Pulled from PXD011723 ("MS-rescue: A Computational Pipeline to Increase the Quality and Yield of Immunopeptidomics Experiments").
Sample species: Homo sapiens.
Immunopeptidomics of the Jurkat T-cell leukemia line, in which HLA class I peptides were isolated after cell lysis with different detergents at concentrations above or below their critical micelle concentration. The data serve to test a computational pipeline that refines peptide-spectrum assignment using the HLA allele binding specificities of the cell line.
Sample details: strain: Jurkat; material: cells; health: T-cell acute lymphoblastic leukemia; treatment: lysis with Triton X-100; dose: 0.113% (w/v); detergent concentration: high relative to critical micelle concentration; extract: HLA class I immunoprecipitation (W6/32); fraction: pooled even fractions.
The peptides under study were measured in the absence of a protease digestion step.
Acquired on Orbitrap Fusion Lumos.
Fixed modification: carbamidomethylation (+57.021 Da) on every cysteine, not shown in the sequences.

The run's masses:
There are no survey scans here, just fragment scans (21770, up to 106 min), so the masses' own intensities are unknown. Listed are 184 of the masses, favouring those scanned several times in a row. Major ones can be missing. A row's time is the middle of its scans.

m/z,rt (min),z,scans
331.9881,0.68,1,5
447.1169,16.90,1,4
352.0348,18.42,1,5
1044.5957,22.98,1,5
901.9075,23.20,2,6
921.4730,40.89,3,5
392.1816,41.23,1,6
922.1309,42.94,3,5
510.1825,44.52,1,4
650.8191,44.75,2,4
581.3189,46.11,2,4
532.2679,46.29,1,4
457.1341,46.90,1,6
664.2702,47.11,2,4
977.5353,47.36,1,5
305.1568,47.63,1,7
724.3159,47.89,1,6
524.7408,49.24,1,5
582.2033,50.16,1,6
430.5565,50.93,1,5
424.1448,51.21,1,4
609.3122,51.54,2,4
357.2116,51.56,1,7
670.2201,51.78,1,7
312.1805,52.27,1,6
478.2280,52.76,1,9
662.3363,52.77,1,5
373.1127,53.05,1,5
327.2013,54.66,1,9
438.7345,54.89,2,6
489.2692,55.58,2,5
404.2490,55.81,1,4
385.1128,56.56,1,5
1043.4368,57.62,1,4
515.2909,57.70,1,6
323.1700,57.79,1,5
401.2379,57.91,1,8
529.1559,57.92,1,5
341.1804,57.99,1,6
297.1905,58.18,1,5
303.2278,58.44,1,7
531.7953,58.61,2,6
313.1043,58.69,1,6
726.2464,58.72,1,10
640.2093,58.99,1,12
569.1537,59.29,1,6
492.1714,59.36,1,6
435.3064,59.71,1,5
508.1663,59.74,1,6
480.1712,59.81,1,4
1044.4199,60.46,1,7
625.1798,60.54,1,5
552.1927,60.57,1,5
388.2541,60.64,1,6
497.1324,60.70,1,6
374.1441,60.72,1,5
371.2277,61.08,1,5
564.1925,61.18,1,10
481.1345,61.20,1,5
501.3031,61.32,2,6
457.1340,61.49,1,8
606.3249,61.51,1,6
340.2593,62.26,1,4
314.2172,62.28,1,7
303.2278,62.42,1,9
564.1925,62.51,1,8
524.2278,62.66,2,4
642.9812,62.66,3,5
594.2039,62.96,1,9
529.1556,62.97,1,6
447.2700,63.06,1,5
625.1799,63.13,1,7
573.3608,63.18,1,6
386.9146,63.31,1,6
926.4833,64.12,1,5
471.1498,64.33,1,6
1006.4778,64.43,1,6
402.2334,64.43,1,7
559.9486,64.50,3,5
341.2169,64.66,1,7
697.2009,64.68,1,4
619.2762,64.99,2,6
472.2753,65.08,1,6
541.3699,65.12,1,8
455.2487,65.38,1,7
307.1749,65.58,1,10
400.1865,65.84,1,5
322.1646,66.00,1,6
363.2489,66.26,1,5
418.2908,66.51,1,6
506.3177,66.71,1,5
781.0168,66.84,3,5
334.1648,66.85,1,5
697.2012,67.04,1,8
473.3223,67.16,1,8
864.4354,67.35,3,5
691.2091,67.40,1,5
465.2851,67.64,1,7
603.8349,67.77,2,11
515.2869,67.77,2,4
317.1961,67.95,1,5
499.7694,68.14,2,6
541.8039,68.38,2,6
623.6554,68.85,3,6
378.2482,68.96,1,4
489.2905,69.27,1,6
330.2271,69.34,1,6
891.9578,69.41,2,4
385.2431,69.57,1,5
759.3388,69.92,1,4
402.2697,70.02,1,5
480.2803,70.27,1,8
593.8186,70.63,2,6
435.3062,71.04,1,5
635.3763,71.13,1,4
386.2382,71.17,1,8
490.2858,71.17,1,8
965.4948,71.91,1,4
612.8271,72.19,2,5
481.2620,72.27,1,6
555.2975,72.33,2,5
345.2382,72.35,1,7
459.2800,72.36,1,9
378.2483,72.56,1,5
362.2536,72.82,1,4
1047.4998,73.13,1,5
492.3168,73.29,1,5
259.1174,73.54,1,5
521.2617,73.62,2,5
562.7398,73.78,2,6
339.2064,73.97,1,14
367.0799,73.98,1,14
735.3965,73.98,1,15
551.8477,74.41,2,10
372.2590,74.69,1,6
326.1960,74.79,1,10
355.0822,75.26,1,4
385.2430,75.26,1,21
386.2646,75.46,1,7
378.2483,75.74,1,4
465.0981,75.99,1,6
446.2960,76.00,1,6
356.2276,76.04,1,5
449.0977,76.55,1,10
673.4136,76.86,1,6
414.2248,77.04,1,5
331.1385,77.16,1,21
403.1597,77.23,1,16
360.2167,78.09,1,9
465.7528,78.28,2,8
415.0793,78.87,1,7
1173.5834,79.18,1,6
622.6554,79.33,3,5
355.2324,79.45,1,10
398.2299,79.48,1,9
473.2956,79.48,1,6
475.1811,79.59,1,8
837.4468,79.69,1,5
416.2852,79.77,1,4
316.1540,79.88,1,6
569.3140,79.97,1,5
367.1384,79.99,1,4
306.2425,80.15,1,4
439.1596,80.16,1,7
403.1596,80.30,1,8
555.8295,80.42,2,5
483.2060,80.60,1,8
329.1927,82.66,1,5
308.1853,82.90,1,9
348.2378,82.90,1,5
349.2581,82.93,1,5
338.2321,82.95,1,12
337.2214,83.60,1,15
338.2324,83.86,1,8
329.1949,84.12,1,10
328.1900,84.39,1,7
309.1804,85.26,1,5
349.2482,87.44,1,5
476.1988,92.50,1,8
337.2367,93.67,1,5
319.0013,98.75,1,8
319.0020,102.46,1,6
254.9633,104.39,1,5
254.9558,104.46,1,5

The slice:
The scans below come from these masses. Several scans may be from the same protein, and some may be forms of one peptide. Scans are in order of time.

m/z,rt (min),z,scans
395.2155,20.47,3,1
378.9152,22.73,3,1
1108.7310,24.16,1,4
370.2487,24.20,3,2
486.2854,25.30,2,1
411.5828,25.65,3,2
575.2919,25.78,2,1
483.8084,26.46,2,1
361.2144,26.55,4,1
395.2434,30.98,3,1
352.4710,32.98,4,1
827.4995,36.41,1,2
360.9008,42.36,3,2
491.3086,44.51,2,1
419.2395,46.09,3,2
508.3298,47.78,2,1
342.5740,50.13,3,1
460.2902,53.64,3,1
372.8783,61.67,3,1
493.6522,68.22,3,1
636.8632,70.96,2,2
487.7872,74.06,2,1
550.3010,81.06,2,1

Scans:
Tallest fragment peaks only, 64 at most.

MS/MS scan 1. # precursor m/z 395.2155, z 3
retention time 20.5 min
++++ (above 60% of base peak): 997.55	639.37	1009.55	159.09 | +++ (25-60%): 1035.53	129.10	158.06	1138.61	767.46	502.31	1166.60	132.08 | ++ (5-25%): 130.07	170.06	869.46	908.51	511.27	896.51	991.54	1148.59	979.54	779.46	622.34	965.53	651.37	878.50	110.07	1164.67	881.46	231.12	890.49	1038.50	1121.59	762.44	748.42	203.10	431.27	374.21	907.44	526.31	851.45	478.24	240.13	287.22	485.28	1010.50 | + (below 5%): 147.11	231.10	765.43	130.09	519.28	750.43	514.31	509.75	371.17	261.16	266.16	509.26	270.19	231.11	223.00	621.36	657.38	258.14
Peptide: WTEKHARQK
Match probability: 99%
Protein: Ubiquitin-conjugating enzyme E2 T (UBE2T, Q9NPD8)
Assignments: 110.07 = H immonium | 129.10 = y1-H2O+ | 130.09 = y1-NH3+ | 147.11 = y1+ | 159.09 = W immonium | 258.14 = y2-NH3+ | 431.27 = y3+ | 485.28 = y4-NH3+ | 502.31 = y4+ | 622.34 = y5-NH3+ | 639.37 = y5+ | 750.43 = y6-NH3+ | 767.46 = y6+ | 878.50 = y7-H2O+ | 896.51 = y7+ | 979.54 = y8-H2O+ | 997.55 = y8+

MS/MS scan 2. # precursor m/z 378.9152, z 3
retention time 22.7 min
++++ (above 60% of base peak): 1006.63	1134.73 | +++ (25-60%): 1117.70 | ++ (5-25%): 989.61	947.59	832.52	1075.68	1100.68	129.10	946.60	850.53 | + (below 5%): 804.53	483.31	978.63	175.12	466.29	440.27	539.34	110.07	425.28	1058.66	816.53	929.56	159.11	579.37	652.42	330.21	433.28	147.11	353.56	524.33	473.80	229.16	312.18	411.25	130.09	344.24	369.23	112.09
Peptide: RLGRLVHRK
Match probability: 90%
Protein: Large ribosomal subunit protein eL8 (RPL7A, P62424)
Assignments: 110.07 = H immonium | 112.09 = R-NH3 immonium | 129.10 = y1-H2O+ | 130.09 = y1-NH3+ | 147.11 = y1+ | 433.28 = y7++ | 440.27 = y3+ | 466.29 = b4-NH3+ | 483.31 = b4+ | 539.34 = y4+ | 579.37 = b5-NH3+ | 652.42 = y5+ | 804.53 = a7+ | 832.52 = b7+ | 978.63 = y8+ | 1134.73 = precursor+

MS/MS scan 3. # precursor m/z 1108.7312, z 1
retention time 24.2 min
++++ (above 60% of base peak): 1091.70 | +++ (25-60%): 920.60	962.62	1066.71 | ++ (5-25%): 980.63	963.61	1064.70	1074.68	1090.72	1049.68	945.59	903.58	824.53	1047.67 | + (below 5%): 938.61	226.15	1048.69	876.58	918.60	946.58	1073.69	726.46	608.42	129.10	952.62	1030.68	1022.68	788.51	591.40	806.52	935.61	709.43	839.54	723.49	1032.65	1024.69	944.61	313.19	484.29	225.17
Peptide: RILPKPTRK
Match probability: 99%
Protein: Small ribosomal subunit protein eS7 (RPS7, P62081)
Assignments: 129.10 = y1-H2O+ | 226.15 = int PK | 484.29 = y4-NH3+ | 591.40 = b5-NH3+ | 608.42 = b5+ | 709.43 = y6-NH3+ | 726.46 = y6+ | 788.51 = b7-H2O+ | 806.52 = b7+ | 839.54 = y7+ | 935.61 = y8-NH3+ | 944.61 = b8-H2O+ | 945.59 = b8-NH3+ | 952.62 = y8+ | 962.62 = b8+ | 1090.72 = precursor-H2O+ | 1091.70 = precursor-NH3+

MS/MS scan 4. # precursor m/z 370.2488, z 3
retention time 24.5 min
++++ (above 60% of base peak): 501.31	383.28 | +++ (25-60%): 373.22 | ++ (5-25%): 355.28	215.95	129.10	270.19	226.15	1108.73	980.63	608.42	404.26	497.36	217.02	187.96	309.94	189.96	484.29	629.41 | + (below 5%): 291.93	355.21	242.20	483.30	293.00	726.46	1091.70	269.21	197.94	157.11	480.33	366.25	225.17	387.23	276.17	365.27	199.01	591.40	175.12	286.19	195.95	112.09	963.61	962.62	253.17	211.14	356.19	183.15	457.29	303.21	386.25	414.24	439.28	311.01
The same neutral mass as scan 3, in a different charge state and at about the same time. Recurring here: that scan's b5+, b8+ and y6+.
Peptide: RILPKPTRK
Match probability: 99%
Protein: Small ribosomal subunit protein eS7 (RPS7, P62081)
Assignments: 112.09 = R-NH3 immonium | 129.10 = y1-H2O+ | 183.15 = int LP-CO | 211.14 = int LP | 226.15 = int PK | 242.20 = a2+ | 253.17 = b2-NH3+ | 270.19 = b2+ | 286.19 = y2-NH3+ | 303.21 = y2+ | 355.21 = int PTR | 355.28 = a3+ | 365.27 = b3-H2O+ | 366.25 = b3-NH3+ | 383.28 = b3+ | 386.25 = y3-H2O+ | 387.23 = y3-NH3+ | 404.26 = y3+ | 480.33 = b4+ | 483.30 = y4-H2O+ | 484.29 = y4-NH3+ | 501.31 = y4+ | 591.40 = b5-NH3+ | 608.42 = b5+ | 629.41 = y5+ | 726.46 = y6+ | 962.62 = b8+ | 1108.73 = precursor+

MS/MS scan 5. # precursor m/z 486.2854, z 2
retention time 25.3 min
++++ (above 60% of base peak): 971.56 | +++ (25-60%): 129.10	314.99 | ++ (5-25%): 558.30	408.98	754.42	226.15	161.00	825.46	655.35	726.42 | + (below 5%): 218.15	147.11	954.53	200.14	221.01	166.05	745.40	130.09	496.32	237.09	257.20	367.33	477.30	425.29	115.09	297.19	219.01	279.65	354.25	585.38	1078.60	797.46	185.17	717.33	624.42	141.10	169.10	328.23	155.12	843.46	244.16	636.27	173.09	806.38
Peptide: QVANKNVAK
Match probability: 80%
Alternative assignments: RISSNPVAK - 15%
Protein: Apoptosis-stimulating of p53 protein 2 (TP53BP2, Q13625), if the peptide is right
Assignments (best match): 129.10 = y1-H2O+ | 130.09 = y1-NH3+ | 147.11 = y1+ | 200.14 = a2+ | 218.15 = y2+ | 655.35 = b6+ | 726.42 = a7+ | 754.42 = b7+ | 797.46 = a8+ | 825.46 = b8+ | 971.56 = precursor+

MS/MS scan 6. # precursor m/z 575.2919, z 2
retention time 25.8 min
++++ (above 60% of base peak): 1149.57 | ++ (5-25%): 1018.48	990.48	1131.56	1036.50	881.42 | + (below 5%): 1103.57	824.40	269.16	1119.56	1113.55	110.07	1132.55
Peptide: SPRGPGQGSGHL
Match probability: 90%
Protein: Arf-GAP with coiled-coil, ANK repeat and PH domain-containing protein 1 (ACAP1, Q15027)
Assignments: 110.07 = H immonium | 269.16 = y2+ | 824.40 = b9+ | 881.42 = b10+ | 990.48 = a11+ | 1018.48 = b11+ | 1149.57 = precursor+

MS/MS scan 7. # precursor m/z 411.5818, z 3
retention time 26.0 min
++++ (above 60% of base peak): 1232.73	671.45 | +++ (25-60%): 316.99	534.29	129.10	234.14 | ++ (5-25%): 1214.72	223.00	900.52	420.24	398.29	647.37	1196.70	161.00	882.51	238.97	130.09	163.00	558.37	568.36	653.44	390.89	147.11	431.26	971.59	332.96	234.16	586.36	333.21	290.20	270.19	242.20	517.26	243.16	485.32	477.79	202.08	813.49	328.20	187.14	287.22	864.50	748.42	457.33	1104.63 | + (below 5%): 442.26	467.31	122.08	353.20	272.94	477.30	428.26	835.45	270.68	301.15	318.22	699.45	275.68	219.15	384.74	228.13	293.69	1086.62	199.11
Peptide: RIKSTLNSVSK
Match probability: 99%
Protein: Calcium-independent phospholipase A2-gamma (PNPLA8, Q9NP80)
Assignments: 129.10 = y1-H2O+ | 130.09 = y1-NH3+ | 147.11 = y1+ | 234.14 = y2+ | 234.16 = b4-H2O++ | 242.20 = a2+ | 243.16 = b4++ | 270.19 = b2+ | 293.69 = b5++ | 301.15 = int NSV | 333.21 = y3+ | 398.29 = b3+ | 420.24 = y4+ | 457.33 = a4+ | 467.31 = b4-H2O+ | 485.32 = b4+ | 517.26 = y5-NH3+ | 534.29 = y5+ | 558.37 = a5+ | 568.36 = b5-H2O+ | 586.36 = b5+ | 647.37 = y6+ | 671.45 = a6+ | 699.45 = b6+ | 748.42 = y7+ | 813.49 = b7+ | 835.45 = y8+ | 882.51 = b8-H2O+ | 900.52 = b8+ | 1086.62 = b10+ | 1232.73 = precursor+

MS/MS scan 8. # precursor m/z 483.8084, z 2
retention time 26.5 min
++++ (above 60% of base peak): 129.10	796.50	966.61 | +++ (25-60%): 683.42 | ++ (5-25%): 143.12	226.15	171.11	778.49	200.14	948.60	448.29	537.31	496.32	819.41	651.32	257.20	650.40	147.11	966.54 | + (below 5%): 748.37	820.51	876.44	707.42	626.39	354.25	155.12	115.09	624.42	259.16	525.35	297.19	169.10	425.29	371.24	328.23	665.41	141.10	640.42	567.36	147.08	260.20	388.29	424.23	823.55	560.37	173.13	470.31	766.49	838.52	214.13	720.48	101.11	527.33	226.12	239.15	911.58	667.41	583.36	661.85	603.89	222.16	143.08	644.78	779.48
Peptide: AVLGTHKLK
Match probability: 99%
Protein: Nucleolar and spindle-associated protein 1 (NUSAP1, Q9BXS6)
Assignments: 101.11 = K immonium | 129.10 = y1-H2O+ | 143.12 = a2+ | 147.11 = y1+ | 171.11 = b2+ | 260.20 = y2+ | 388.29 = y3+ | 424.23 = int GTHK | 448.29 = y8++ | 525.35 = y4+ | 626.39 = y5+ | 665.41 = y6-H2O+ | 683.42 = y6+ | 707.42 = b7+ | 778.49 = y7-H2O+ | 796.50 = y7+ | 820.51 = b8+ | 966.61 = precursor+

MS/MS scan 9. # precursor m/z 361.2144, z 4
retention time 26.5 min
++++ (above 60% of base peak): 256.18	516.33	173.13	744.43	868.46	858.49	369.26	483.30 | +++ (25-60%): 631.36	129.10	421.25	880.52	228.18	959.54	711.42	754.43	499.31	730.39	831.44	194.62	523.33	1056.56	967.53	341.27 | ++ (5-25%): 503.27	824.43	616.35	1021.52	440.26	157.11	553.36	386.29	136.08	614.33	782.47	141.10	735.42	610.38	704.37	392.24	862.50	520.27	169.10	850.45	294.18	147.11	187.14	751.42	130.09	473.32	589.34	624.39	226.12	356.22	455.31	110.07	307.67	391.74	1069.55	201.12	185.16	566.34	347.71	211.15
Peptide: RVLNTNIDGRRK
Match probability: 99%
Protein: Small ribosomal subunit protein uS13 (RPS18, P62269)
Assignments: 129.10 = y1-H2O+ | 130.09 = y1-NH3+ | 147.11 = y1+ | 228.18 = a2+ | 256.18 = b2+ | 307.67 = y5-NH3++ | 341.27 = a3+ | 369.26 = b3+ | 455.31 = a4+ | 483.30 = b4+ | 499.31 = y4-NH3+ | 516.33 = y4+ | 566.34 = b5-H2O+ | 614.33 = y5-NH3+ | 631.36 = y5+ | 858.49 = y7+ | 959.54 = y8+ | 1056.56 = y9-NH3+

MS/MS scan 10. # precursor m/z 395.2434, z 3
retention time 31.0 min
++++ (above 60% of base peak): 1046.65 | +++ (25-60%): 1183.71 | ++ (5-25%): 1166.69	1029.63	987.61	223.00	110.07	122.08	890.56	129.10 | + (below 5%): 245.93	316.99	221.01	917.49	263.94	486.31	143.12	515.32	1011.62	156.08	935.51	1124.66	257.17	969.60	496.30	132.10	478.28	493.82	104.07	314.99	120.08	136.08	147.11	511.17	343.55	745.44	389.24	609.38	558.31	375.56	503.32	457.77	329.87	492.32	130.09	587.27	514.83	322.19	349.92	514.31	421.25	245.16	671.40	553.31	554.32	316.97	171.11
Peptide: RLSRIVFRH
Match probability: 90%
Protein: Small ribosomal subunit protein uS14m (MRPS14, O60783)
Assignments: 110.07 = H immonium | 120.08 = F immonium | 156.08 = y1+ | 257.17 = b4++ | 389.24 = precursor-H2O+++ | 457.77 = y7++ | 496.30 = b4-NH3+ | 514.31 = y8++ | 514.83 = b8++ | 558.31 = y4+ | 609.38 = b5-NH3+ | 671.40 = y5+ | 1011.62 = b8-NH3+ | 1183.71 = precursor+

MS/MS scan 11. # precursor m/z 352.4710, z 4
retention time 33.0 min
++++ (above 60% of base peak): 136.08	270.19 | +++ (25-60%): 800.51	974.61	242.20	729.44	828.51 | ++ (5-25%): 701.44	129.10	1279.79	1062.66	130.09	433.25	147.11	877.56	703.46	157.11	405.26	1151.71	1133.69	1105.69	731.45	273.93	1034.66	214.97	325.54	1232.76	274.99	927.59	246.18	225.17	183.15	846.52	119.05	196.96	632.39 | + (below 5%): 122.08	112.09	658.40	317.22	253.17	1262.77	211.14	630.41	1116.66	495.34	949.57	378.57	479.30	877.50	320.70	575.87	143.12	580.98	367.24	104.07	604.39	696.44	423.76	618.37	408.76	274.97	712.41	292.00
Peptide: RLYPLRKYAVK
Match probability: 99%
Protein: Large ribosomal subunit protein uL29 (RPL35, P42766)
Assignments: 112.09 = R-NH3 immonium | 129.10 = y1-H2O+ | 130.09 = y1-NH3+ | 136.08 = Y immonium | 147.11 = y1+ | 183.15 = int PL-CO | 211.14 = int PL | 242.20 = a2+ | 246.18 = y2+ | 253.17 = b2-NH3+ | 270.19 = b2+ | 317.22 = y3+ | 325.54 = y8+++ | 367.24 = int PLR | 405.26 = a3+ | 433.25 = b3+ | 479.30 = y8-NH3++ | 495.34 = int PLRK | 658.40 = int PLRKY | 729.44 = int PLRKYA | 877.56 = y7+ | 927.59 = b7+ | 974.61 = y8+

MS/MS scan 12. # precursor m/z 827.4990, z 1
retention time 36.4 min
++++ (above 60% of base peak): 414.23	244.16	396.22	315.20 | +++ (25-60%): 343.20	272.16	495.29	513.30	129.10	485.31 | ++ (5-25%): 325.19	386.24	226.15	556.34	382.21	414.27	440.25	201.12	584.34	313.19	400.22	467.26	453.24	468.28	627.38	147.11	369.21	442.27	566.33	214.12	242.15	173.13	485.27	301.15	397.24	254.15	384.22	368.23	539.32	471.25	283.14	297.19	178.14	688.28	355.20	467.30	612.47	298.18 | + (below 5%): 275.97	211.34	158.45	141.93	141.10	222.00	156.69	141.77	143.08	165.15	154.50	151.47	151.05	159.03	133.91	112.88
Peptide: SIAAAVAPK
Match probability: 99%
Protein: Protein MCM10 homolog (MCM10, Q7L590)
Assignments: 129.10 = y1-H2O+ | 143.08 = int AA | 147.11 = y1+ | 173.13 = a2+ | 201.12 = b2+ | 214.12 = int AAA | 226.15 = y2-H2O+ | 242.15 = int AAV | 244.16 = y2+ | 272.16 = b3+ | 297.19 = y3-H2O+ | 313.19 = int AAAV | 315.20 = y3+ | 325.19 = b4-H2O+ | 343.20 = b4+ | 386.24 = a5+ | 396.22 = b5-H2O+ | 397.24 = y4-NH3+ | 414.23 = b5+ | 414.27 = y4+ | 468.28 = y5-NH3+ | 485.31 = y5+ | 495.29 = b6-H2O+ | 513.30 = b6+ | 539.32 = y6-NH3+ | 556.34 = y6+ | 566.33 = b7-H2O+ | 584.34 = b7+ | 627.38 = y7+

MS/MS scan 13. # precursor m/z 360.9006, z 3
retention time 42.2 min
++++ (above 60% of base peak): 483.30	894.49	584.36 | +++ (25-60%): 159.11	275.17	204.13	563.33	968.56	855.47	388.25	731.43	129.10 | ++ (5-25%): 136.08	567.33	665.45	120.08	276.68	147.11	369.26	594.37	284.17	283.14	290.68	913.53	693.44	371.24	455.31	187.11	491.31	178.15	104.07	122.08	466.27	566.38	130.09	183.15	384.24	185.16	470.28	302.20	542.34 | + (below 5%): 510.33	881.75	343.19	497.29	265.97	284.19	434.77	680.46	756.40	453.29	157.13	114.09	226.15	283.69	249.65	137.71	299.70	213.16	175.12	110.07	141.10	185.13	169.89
Peptide: VLRNPLIAGK
Match probability: 99%
Protein: Small nuclear ribonucleoprotein Sm D2 (SNRPD2, P62316)
Assignments: 129.10 = y1-H2O+ | 130.09 = y1-NH3+ | 147.11 = y1+ | 185.16 = a2+ | 187.11 = y2-NH3+ | 204.13 = y2+ | 213.16 = b2+ | 275.17 = y3+ | 290.68 = b5++ | 299.70 = y6++ | 369.26 = b3+ | 384.24 = int LRN | 388.25 = y4+ | 434.77 = y8++ | 455.31 = a4+ | 466.27 = b4-NH3+ | 483.30 = b4+ | 491.31 = y9++ | 563.33 = b5-NH3+ | 665.45 = a6+ | 693.44 = b6+

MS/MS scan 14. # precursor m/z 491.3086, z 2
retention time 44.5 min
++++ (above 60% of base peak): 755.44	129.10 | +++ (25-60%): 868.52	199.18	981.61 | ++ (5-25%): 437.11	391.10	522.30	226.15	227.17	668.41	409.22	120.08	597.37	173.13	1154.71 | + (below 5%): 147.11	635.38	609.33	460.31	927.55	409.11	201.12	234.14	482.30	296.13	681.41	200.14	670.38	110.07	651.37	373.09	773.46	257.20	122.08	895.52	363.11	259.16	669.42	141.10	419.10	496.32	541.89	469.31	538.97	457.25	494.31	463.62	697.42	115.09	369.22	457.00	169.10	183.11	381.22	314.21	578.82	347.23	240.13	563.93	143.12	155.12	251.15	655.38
Peptide: LLSAHLLSK
Match probability: 99%
Protein: ER degradation-enhancing alpha-mannosidase-like protein 2 (EDEM2, Q9BV94)
Assignments: 110.07 = H immonium | 129.10 = y1-H2O+ | 147.11 = y1+ | 173.13 = int LS-CO | 183.11 = int LS-H2O | 199.18 = a2+ | 201.12 = int LS | 227.17 = b2+ | 234.14 = y2+ | 251.15 = int HL | 296.13 = int SAH | 314.21 = b3+ | 347.23 = y3+ | 369.22 = y7-H2O++ | 409.22 = int LSAH | 460.31 = y4+ | 482.30 = precursor-H2O++ | 494.31 = a5+ | 522.30 = b5+ | 597.37 = y5+ | 635.38 = b6+ | 668.41 = y6+ | 755.44 = y7+ | 868.52 = y8+ | 981.61 = precursor+

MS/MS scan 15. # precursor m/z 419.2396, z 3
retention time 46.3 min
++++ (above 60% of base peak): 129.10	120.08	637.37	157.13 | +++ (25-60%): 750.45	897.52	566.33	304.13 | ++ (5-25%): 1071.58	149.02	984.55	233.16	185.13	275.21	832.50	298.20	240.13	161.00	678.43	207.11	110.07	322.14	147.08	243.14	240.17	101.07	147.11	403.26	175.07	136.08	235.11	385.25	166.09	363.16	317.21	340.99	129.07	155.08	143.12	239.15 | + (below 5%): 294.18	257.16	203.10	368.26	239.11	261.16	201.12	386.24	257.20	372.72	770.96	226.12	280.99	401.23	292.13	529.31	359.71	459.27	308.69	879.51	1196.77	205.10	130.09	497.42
Peptide: AISSFIAYQKK
Match probability: 99%
Protein: CD99 antigen (CD99, P14209)
Assignments: 101.07 = Q immonium | 120.08 = F immonium | 129.10 = y1-H2O+ | 130.09 = y1-NH3+ | 136.08 = Y immonium | 147.08 = int SS-CO | 147.11 = y1+ | 157.13 = a2+ | 175.07 = int SS | 185.13 = b2+ | 201.12 = int IS | 207.11 = int SF-CO | 233.16 = int FI-CO | 235.11 = int SF | 257.16 = int QK | 257.20 = y2-H2O+ | 261.16 = int FI | 275.21 = y2+ | 292.13 = int YQ | 304.13 = int SSF-H2O | 322.14 = int SSF | 363.16 = int AYQ | 385.25 = y3-H2O+ | 386.24 = y3-NH3+ | 403.26 = y3+ | 566.33 = y4+ | 637.37 = y5+ | 750.45 = y6+ | 897.52 = y7+ | 984.55 = y8+ | 1071.58 = y9+

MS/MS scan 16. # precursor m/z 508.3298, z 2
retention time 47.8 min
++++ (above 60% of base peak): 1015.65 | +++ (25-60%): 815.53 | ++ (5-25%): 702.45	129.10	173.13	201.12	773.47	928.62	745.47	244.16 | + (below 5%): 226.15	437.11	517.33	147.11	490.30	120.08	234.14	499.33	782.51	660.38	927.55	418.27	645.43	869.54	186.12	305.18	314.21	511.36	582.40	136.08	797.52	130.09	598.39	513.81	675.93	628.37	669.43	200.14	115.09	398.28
Peptide: SLLGKVIASK
Match probability: 99%
Protein: Dedicator of cytokinesis protein 2 (DOCK2, Q92608)
Assignments: 129.10 = y1-H2O+ | 130.09 = y1-NH3+ | 147.11 = y1+ | 173.13 = a2+ | 186.12 = int GK | 201.12 = b2+ | 234.14 = y2+ | 305.18 = y3+ | 314.21 = b3+ | 398.28 = int LGKV | 418.27 = y4+ | 499.33 = b5+ | 517.33 = y5+ | 598.39 = b6+ | 645.43 = y6+ | 702.45 = y7+ | 782.51 = b8+ | 797.52 = y8-H2O+ | 815.53 = y8+ | 869.54 = b9+ | 928.62 = y9+ | 1015.65 = precursor+

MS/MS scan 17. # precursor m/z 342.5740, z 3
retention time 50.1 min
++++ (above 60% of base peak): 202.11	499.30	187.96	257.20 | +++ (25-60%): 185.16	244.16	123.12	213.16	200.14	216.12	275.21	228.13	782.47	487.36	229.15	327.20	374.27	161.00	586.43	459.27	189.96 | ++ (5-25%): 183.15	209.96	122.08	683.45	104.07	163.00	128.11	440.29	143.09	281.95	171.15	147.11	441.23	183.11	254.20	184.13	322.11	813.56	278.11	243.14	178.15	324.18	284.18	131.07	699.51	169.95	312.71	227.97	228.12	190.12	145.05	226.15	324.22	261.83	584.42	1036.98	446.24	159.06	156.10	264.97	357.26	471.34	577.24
Peptide: VLNLVIVKK
Match probability: 99%
Protein: Small ribosomal subunit protein eS6 (RPS6, P62753)
Assignments: 147.11 = y1+ | 185.16 = a2+ | 213.16 = b2+ | 257.20 = y2-H2O+ | 275.21 = y2+ | 327.20 = b3+ | 374.27 = y3+ | 440.29 = b4+ | 487.36 = y4+ | 586.43 = y5+ | 699.51 = y6+ | 813.56 = y7+

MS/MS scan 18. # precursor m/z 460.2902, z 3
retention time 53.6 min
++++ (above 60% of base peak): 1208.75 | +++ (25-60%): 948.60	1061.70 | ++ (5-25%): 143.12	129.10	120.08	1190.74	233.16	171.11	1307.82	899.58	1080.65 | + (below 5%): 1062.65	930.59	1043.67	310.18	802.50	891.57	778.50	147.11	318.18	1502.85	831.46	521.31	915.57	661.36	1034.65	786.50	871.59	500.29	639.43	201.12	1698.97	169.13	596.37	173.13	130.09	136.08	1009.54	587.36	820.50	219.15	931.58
Peptide: AVFLGLARKIYK
Match probability: 99%
Protein: Farnesyl pyrophosphate synthase (FDPS, P14324)
Assignments: 120.08 = F immonium | 129.10 = y1-H2O+ | 130.09 = y1-NH3+ | 136.08 = Y immonium | 143.12 = a2+ | 147.11 = y1+ | 171.11 = b2+ | 310.18 = y2+ | 318.18 = b3+ | 596.37 = y10-NH3++ | 778.50 = y6+ | 891.57 = y7+ | 931.58 = y8-NH3+ | 948.60 = y8+ | 1208.75 = y10+ | 1307.82 = y11+

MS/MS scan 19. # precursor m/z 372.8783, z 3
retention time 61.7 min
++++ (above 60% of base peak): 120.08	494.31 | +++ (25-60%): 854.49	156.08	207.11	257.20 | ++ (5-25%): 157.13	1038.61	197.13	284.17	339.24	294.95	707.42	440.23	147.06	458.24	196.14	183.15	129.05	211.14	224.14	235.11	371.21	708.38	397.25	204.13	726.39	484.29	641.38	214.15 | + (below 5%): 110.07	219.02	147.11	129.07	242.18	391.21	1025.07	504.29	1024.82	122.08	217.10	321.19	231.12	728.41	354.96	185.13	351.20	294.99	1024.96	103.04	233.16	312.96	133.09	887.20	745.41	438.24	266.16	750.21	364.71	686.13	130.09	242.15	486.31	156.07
Peptide: QLFSFPIKH
Match probability: 99%
Protein: CCR4-NOT transcription complex subunit 1 (CNOT1, A5YKK6)
Assignments: 110.07 = H immonium | 120.08 = F immonium | 156.08 = y1+ | 183.15 = int PI-CO | 207.11 = int FS-CO | 211.14 = int PI | 214.15 = a2+ | 217.10 = int FS-H2O | 224.14 = b2-H2O+ | 235.11 = int FS | 242.15 = b2+ | 242.18 = int IK | 266.16 = y2-H2O+ | 284.17 = y2+ | 321.19 = y5++ | 339.24 = int PIK | 364.71 = y6++ | 371.21 = b3-H2O+ | 397.25 = y3+ | 438.24 = y7++ | 458.24 = b4-H2O+ | 486.31 = int FPIK | 494.31 = y4+ | 641.38 = y5+ | 728.41 = y6+

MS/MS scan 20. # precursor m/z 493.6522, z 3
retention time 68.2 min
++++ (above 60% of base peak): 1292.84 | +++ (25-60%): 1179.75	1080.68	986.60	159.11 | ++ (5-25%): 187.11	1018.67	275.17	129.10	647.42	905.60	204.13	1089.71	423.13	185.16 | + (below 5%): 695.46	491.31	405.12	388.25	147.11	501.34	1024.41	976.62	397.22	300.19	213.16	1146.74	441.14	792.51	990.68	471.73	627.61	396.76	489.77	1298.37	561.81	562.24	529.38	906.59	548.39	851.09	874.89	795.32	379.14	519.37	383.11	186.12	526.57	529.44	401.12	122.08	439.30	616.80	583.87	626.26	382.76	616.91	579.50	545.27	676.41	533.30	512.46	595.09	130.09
Compared with scan 13, this peptide measures about 398.25 Da heavier. Shared peaks include that scan's y1+, y2+, y3+, y4+ and y9++.
Peptide: SVIVVLRNPLIAGK
Match probability: 99%
Protein: Small nuclear ribonucleoprotein Sm D2 (SNRPD2, P62316)
Assignments: 129.10 = y1-H2O+ | 130.09 = y1-NH3+ | 147.11 = y1+ | 159.11 = a2+ | 185.16 = int VI-CO | 186.12 = y2-H2O+ | 187.11 = b2+ | 204.13 = y2+ | 213.16 = int VI | 275.17 = y3+ | 300.19 = b3+ | 388.25 = y4+ | 491.31 = y9++ | 501.34 = y5+ | 1080.68 = y10+ | 1179.75 = y11+ | 1292.84 = y12+

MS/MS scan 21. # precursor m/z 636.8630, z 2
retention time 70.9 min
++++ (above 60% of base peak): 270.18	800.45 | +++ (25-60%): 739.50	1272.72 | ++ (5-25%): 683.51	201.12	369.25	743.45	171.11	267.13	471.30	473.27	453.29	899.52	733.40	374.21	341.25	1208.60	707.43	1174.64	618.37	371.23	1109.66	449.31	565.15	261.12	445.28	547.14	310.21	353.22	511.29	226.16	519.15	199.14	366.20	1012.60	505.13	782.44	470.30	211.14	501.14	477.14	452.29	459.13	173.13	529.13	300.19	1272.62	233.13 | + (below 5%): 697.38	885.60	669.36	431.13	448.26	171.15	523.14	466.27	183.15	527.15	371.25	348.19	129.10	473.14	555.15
Peptide: YPIVPLDGKGTL
Match probability: 90%
Protein: Tyrosine-protein kinase Lck (LCK, P06239)
Assignments: 233.13 = a2+ | 261.12 = b2+ | 310.21 = int PIV | 374.21 = b3+ | 445.28 = a4+ | 473.27 = b4+ | 511.29 = int PLDGK | 782.44 = y8-H2O+ | 800.45 = y8+ | 899.52 = y9+ | 1012.60 = y10+ | 1109.66 = y11+ | 1272.72 = precursor+

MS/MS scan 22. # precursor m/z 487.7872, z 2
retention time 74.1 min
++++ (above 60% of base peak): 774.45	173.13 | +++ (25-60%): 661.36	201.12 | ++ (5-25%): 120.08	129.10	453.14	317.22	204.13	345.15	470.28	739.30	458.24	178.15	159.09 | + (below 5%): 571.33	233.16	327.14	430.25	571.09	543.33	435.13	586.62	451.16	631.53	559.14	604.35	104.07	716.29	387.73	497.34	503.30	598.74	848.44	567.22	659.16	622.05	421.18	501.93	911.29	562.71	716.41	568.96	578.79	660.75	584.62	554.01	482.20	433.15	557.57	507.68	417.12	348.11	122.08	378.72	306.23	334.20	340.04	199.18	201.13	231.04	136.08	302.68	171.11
Peptide: SLLGTWIGK
Match probability: 99%
Protein: (E3-independent) E2 ubiquitin-conjugating enzyme (UBE2O, Q9C0C9)
Assignments: 129.10 = y1-H2O+ | 159.09 = W immonium | 171.11 = int LG | 173.13 = a2+ | 201.12 = b2+ | 204.13 = y2+ | 302.68 = y5++ | 317.22 = y3+ | 327.14 = int GTW-H2O | 345.15 = int GTW | 378.72 = y7-H2O++ | 387.73 = y7++ | 458.24 = int LGTW | 503.30 = y4+ | 604.35 = y5+ | 661.36 = y6+ | 774.45 = y7+

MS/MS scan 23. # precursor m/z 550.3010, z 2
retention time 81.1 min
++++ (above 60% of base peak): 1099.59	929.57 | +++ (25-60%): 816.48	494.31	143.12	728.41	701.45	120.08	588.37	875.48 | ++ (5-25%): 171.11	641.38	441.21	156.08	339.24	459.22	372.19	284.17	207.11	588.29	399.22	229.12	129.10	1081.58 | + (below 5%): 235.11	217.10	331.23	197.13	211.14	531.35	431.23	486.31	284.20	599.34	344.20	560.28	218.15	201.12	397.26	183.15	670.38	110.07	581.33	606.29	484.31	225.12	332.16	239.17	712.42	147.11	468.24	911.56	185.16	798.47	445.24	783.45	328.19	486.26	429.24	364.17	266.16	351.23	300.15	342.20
Compared with scan 19, this peptide measures about 17.03 Da lighter. Shared peaks include scan 19's y1+, y2+, y3+, y4+, y5+ and y6+. Shifted by that mass: that scan's b2+ to 225.12.
Peptide: [Gln->pyro-Glu]-QLFSFPIKH
Match probability: 99%
Protein: CCR4-NOT transcription complex subunit 1 (CNOT1, A5YKK6)
Assignments: 110.07 = H immonium | 120.08 = F immonium | 156.08 = y1+ | 197.13 = a2+ | 207.11 = b2-H2O+ | 225.12 = b2+ | 266.16 = y2-H2O+ | 284.17 = y2+ | 332.16 = int SFP | 339.24 = int PIK | 344.20 = a3+ | 372.19 = b3+ | 397.26 = y3+ | 429.24 = y7-H2O++ | 431.23 = a4+ | 441.21 = b4-H2O+ | 445.24 = int SFPI | 459.22 = b4+ | 486.31 = int FPIK | 494.31 = y4+ | 588.29 = b5-H2O+ | 606.29 = b5+ | 641.38 = y5+ | 728.41 = y6+ | 875.48 = y7+ | 1099.59 = precursor+

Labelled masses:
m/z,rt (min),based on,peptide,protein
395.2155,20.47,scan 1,WTEKHARQK,UBE2T
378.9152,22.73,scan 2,RLGRLVHRK,RPL7A
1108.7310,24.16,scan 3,RILPKPTRK,RPS7
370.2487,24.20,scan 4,RILPKPTRK,RPS7
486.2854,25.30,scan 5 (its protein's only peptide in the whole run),QVANKNVAK (uncertain),"TP53BP2, if the peptide is right (rests on one peptide)"
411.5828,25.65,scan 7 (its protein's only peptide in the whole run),RIKSTLNSVSK,PNPLA8 (rests on one peptide)
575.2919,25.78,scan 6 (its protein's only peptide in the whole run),SPRGPGQGSGHL,ACAP1 (rests on one peptide)
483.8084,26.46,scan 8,AVLGTHKLK,NUSAP1
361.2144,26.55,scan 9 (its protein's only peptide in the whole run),RVLNTNIDGRRK,RPS18 (rests on one peptide)
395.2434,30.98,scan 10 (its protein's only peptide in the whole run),RLSRIVFRH,MRPS14 (rests on one peptide)
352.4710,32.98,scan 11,RLYPLRKYAVK,RPL35
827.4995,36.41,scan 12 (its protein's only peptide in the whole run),SIAAAVAPK,MCM10 (rests on one peptide)
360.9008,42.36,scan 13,VLRNPLIAGK,SNRPD2
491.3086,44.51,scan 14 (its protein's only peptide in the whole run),LLSAHLLSK,EDEM2 (rests on one peptide)
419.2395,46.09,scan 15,AISSFIAYQKK,CD99
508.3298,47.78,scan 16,SLLGKVIASK,DOCK2
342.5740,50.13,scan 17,VLNLVIVKK,RPS6
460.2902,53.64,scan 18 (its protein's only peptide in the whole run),AVFLGLARKIYK,FDPS (rests on one peptide)
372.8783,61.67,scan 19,QLFSFPIKH,CNOT1
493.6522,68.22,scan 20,SVIVVLRNPLIAGK,SNRPD2
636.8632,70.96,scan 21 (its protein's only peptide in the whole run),YPIVPLDGKGTL,LCK (rests on one peptide)
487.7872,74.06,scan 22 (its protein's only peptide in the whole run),SLLGTWIGK,UBE2O (rests on one peptide)
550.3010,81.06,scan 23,[Gln->pyro-Glu]-QLFSFPIKH,CNOT1

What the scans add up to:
- Scans 13 and 20: 2 peptides of Small nuclear ribonucleoprotein Sm D2 (SNRPD2, P62316). These scans cover residues 105-118 of its 118 residues.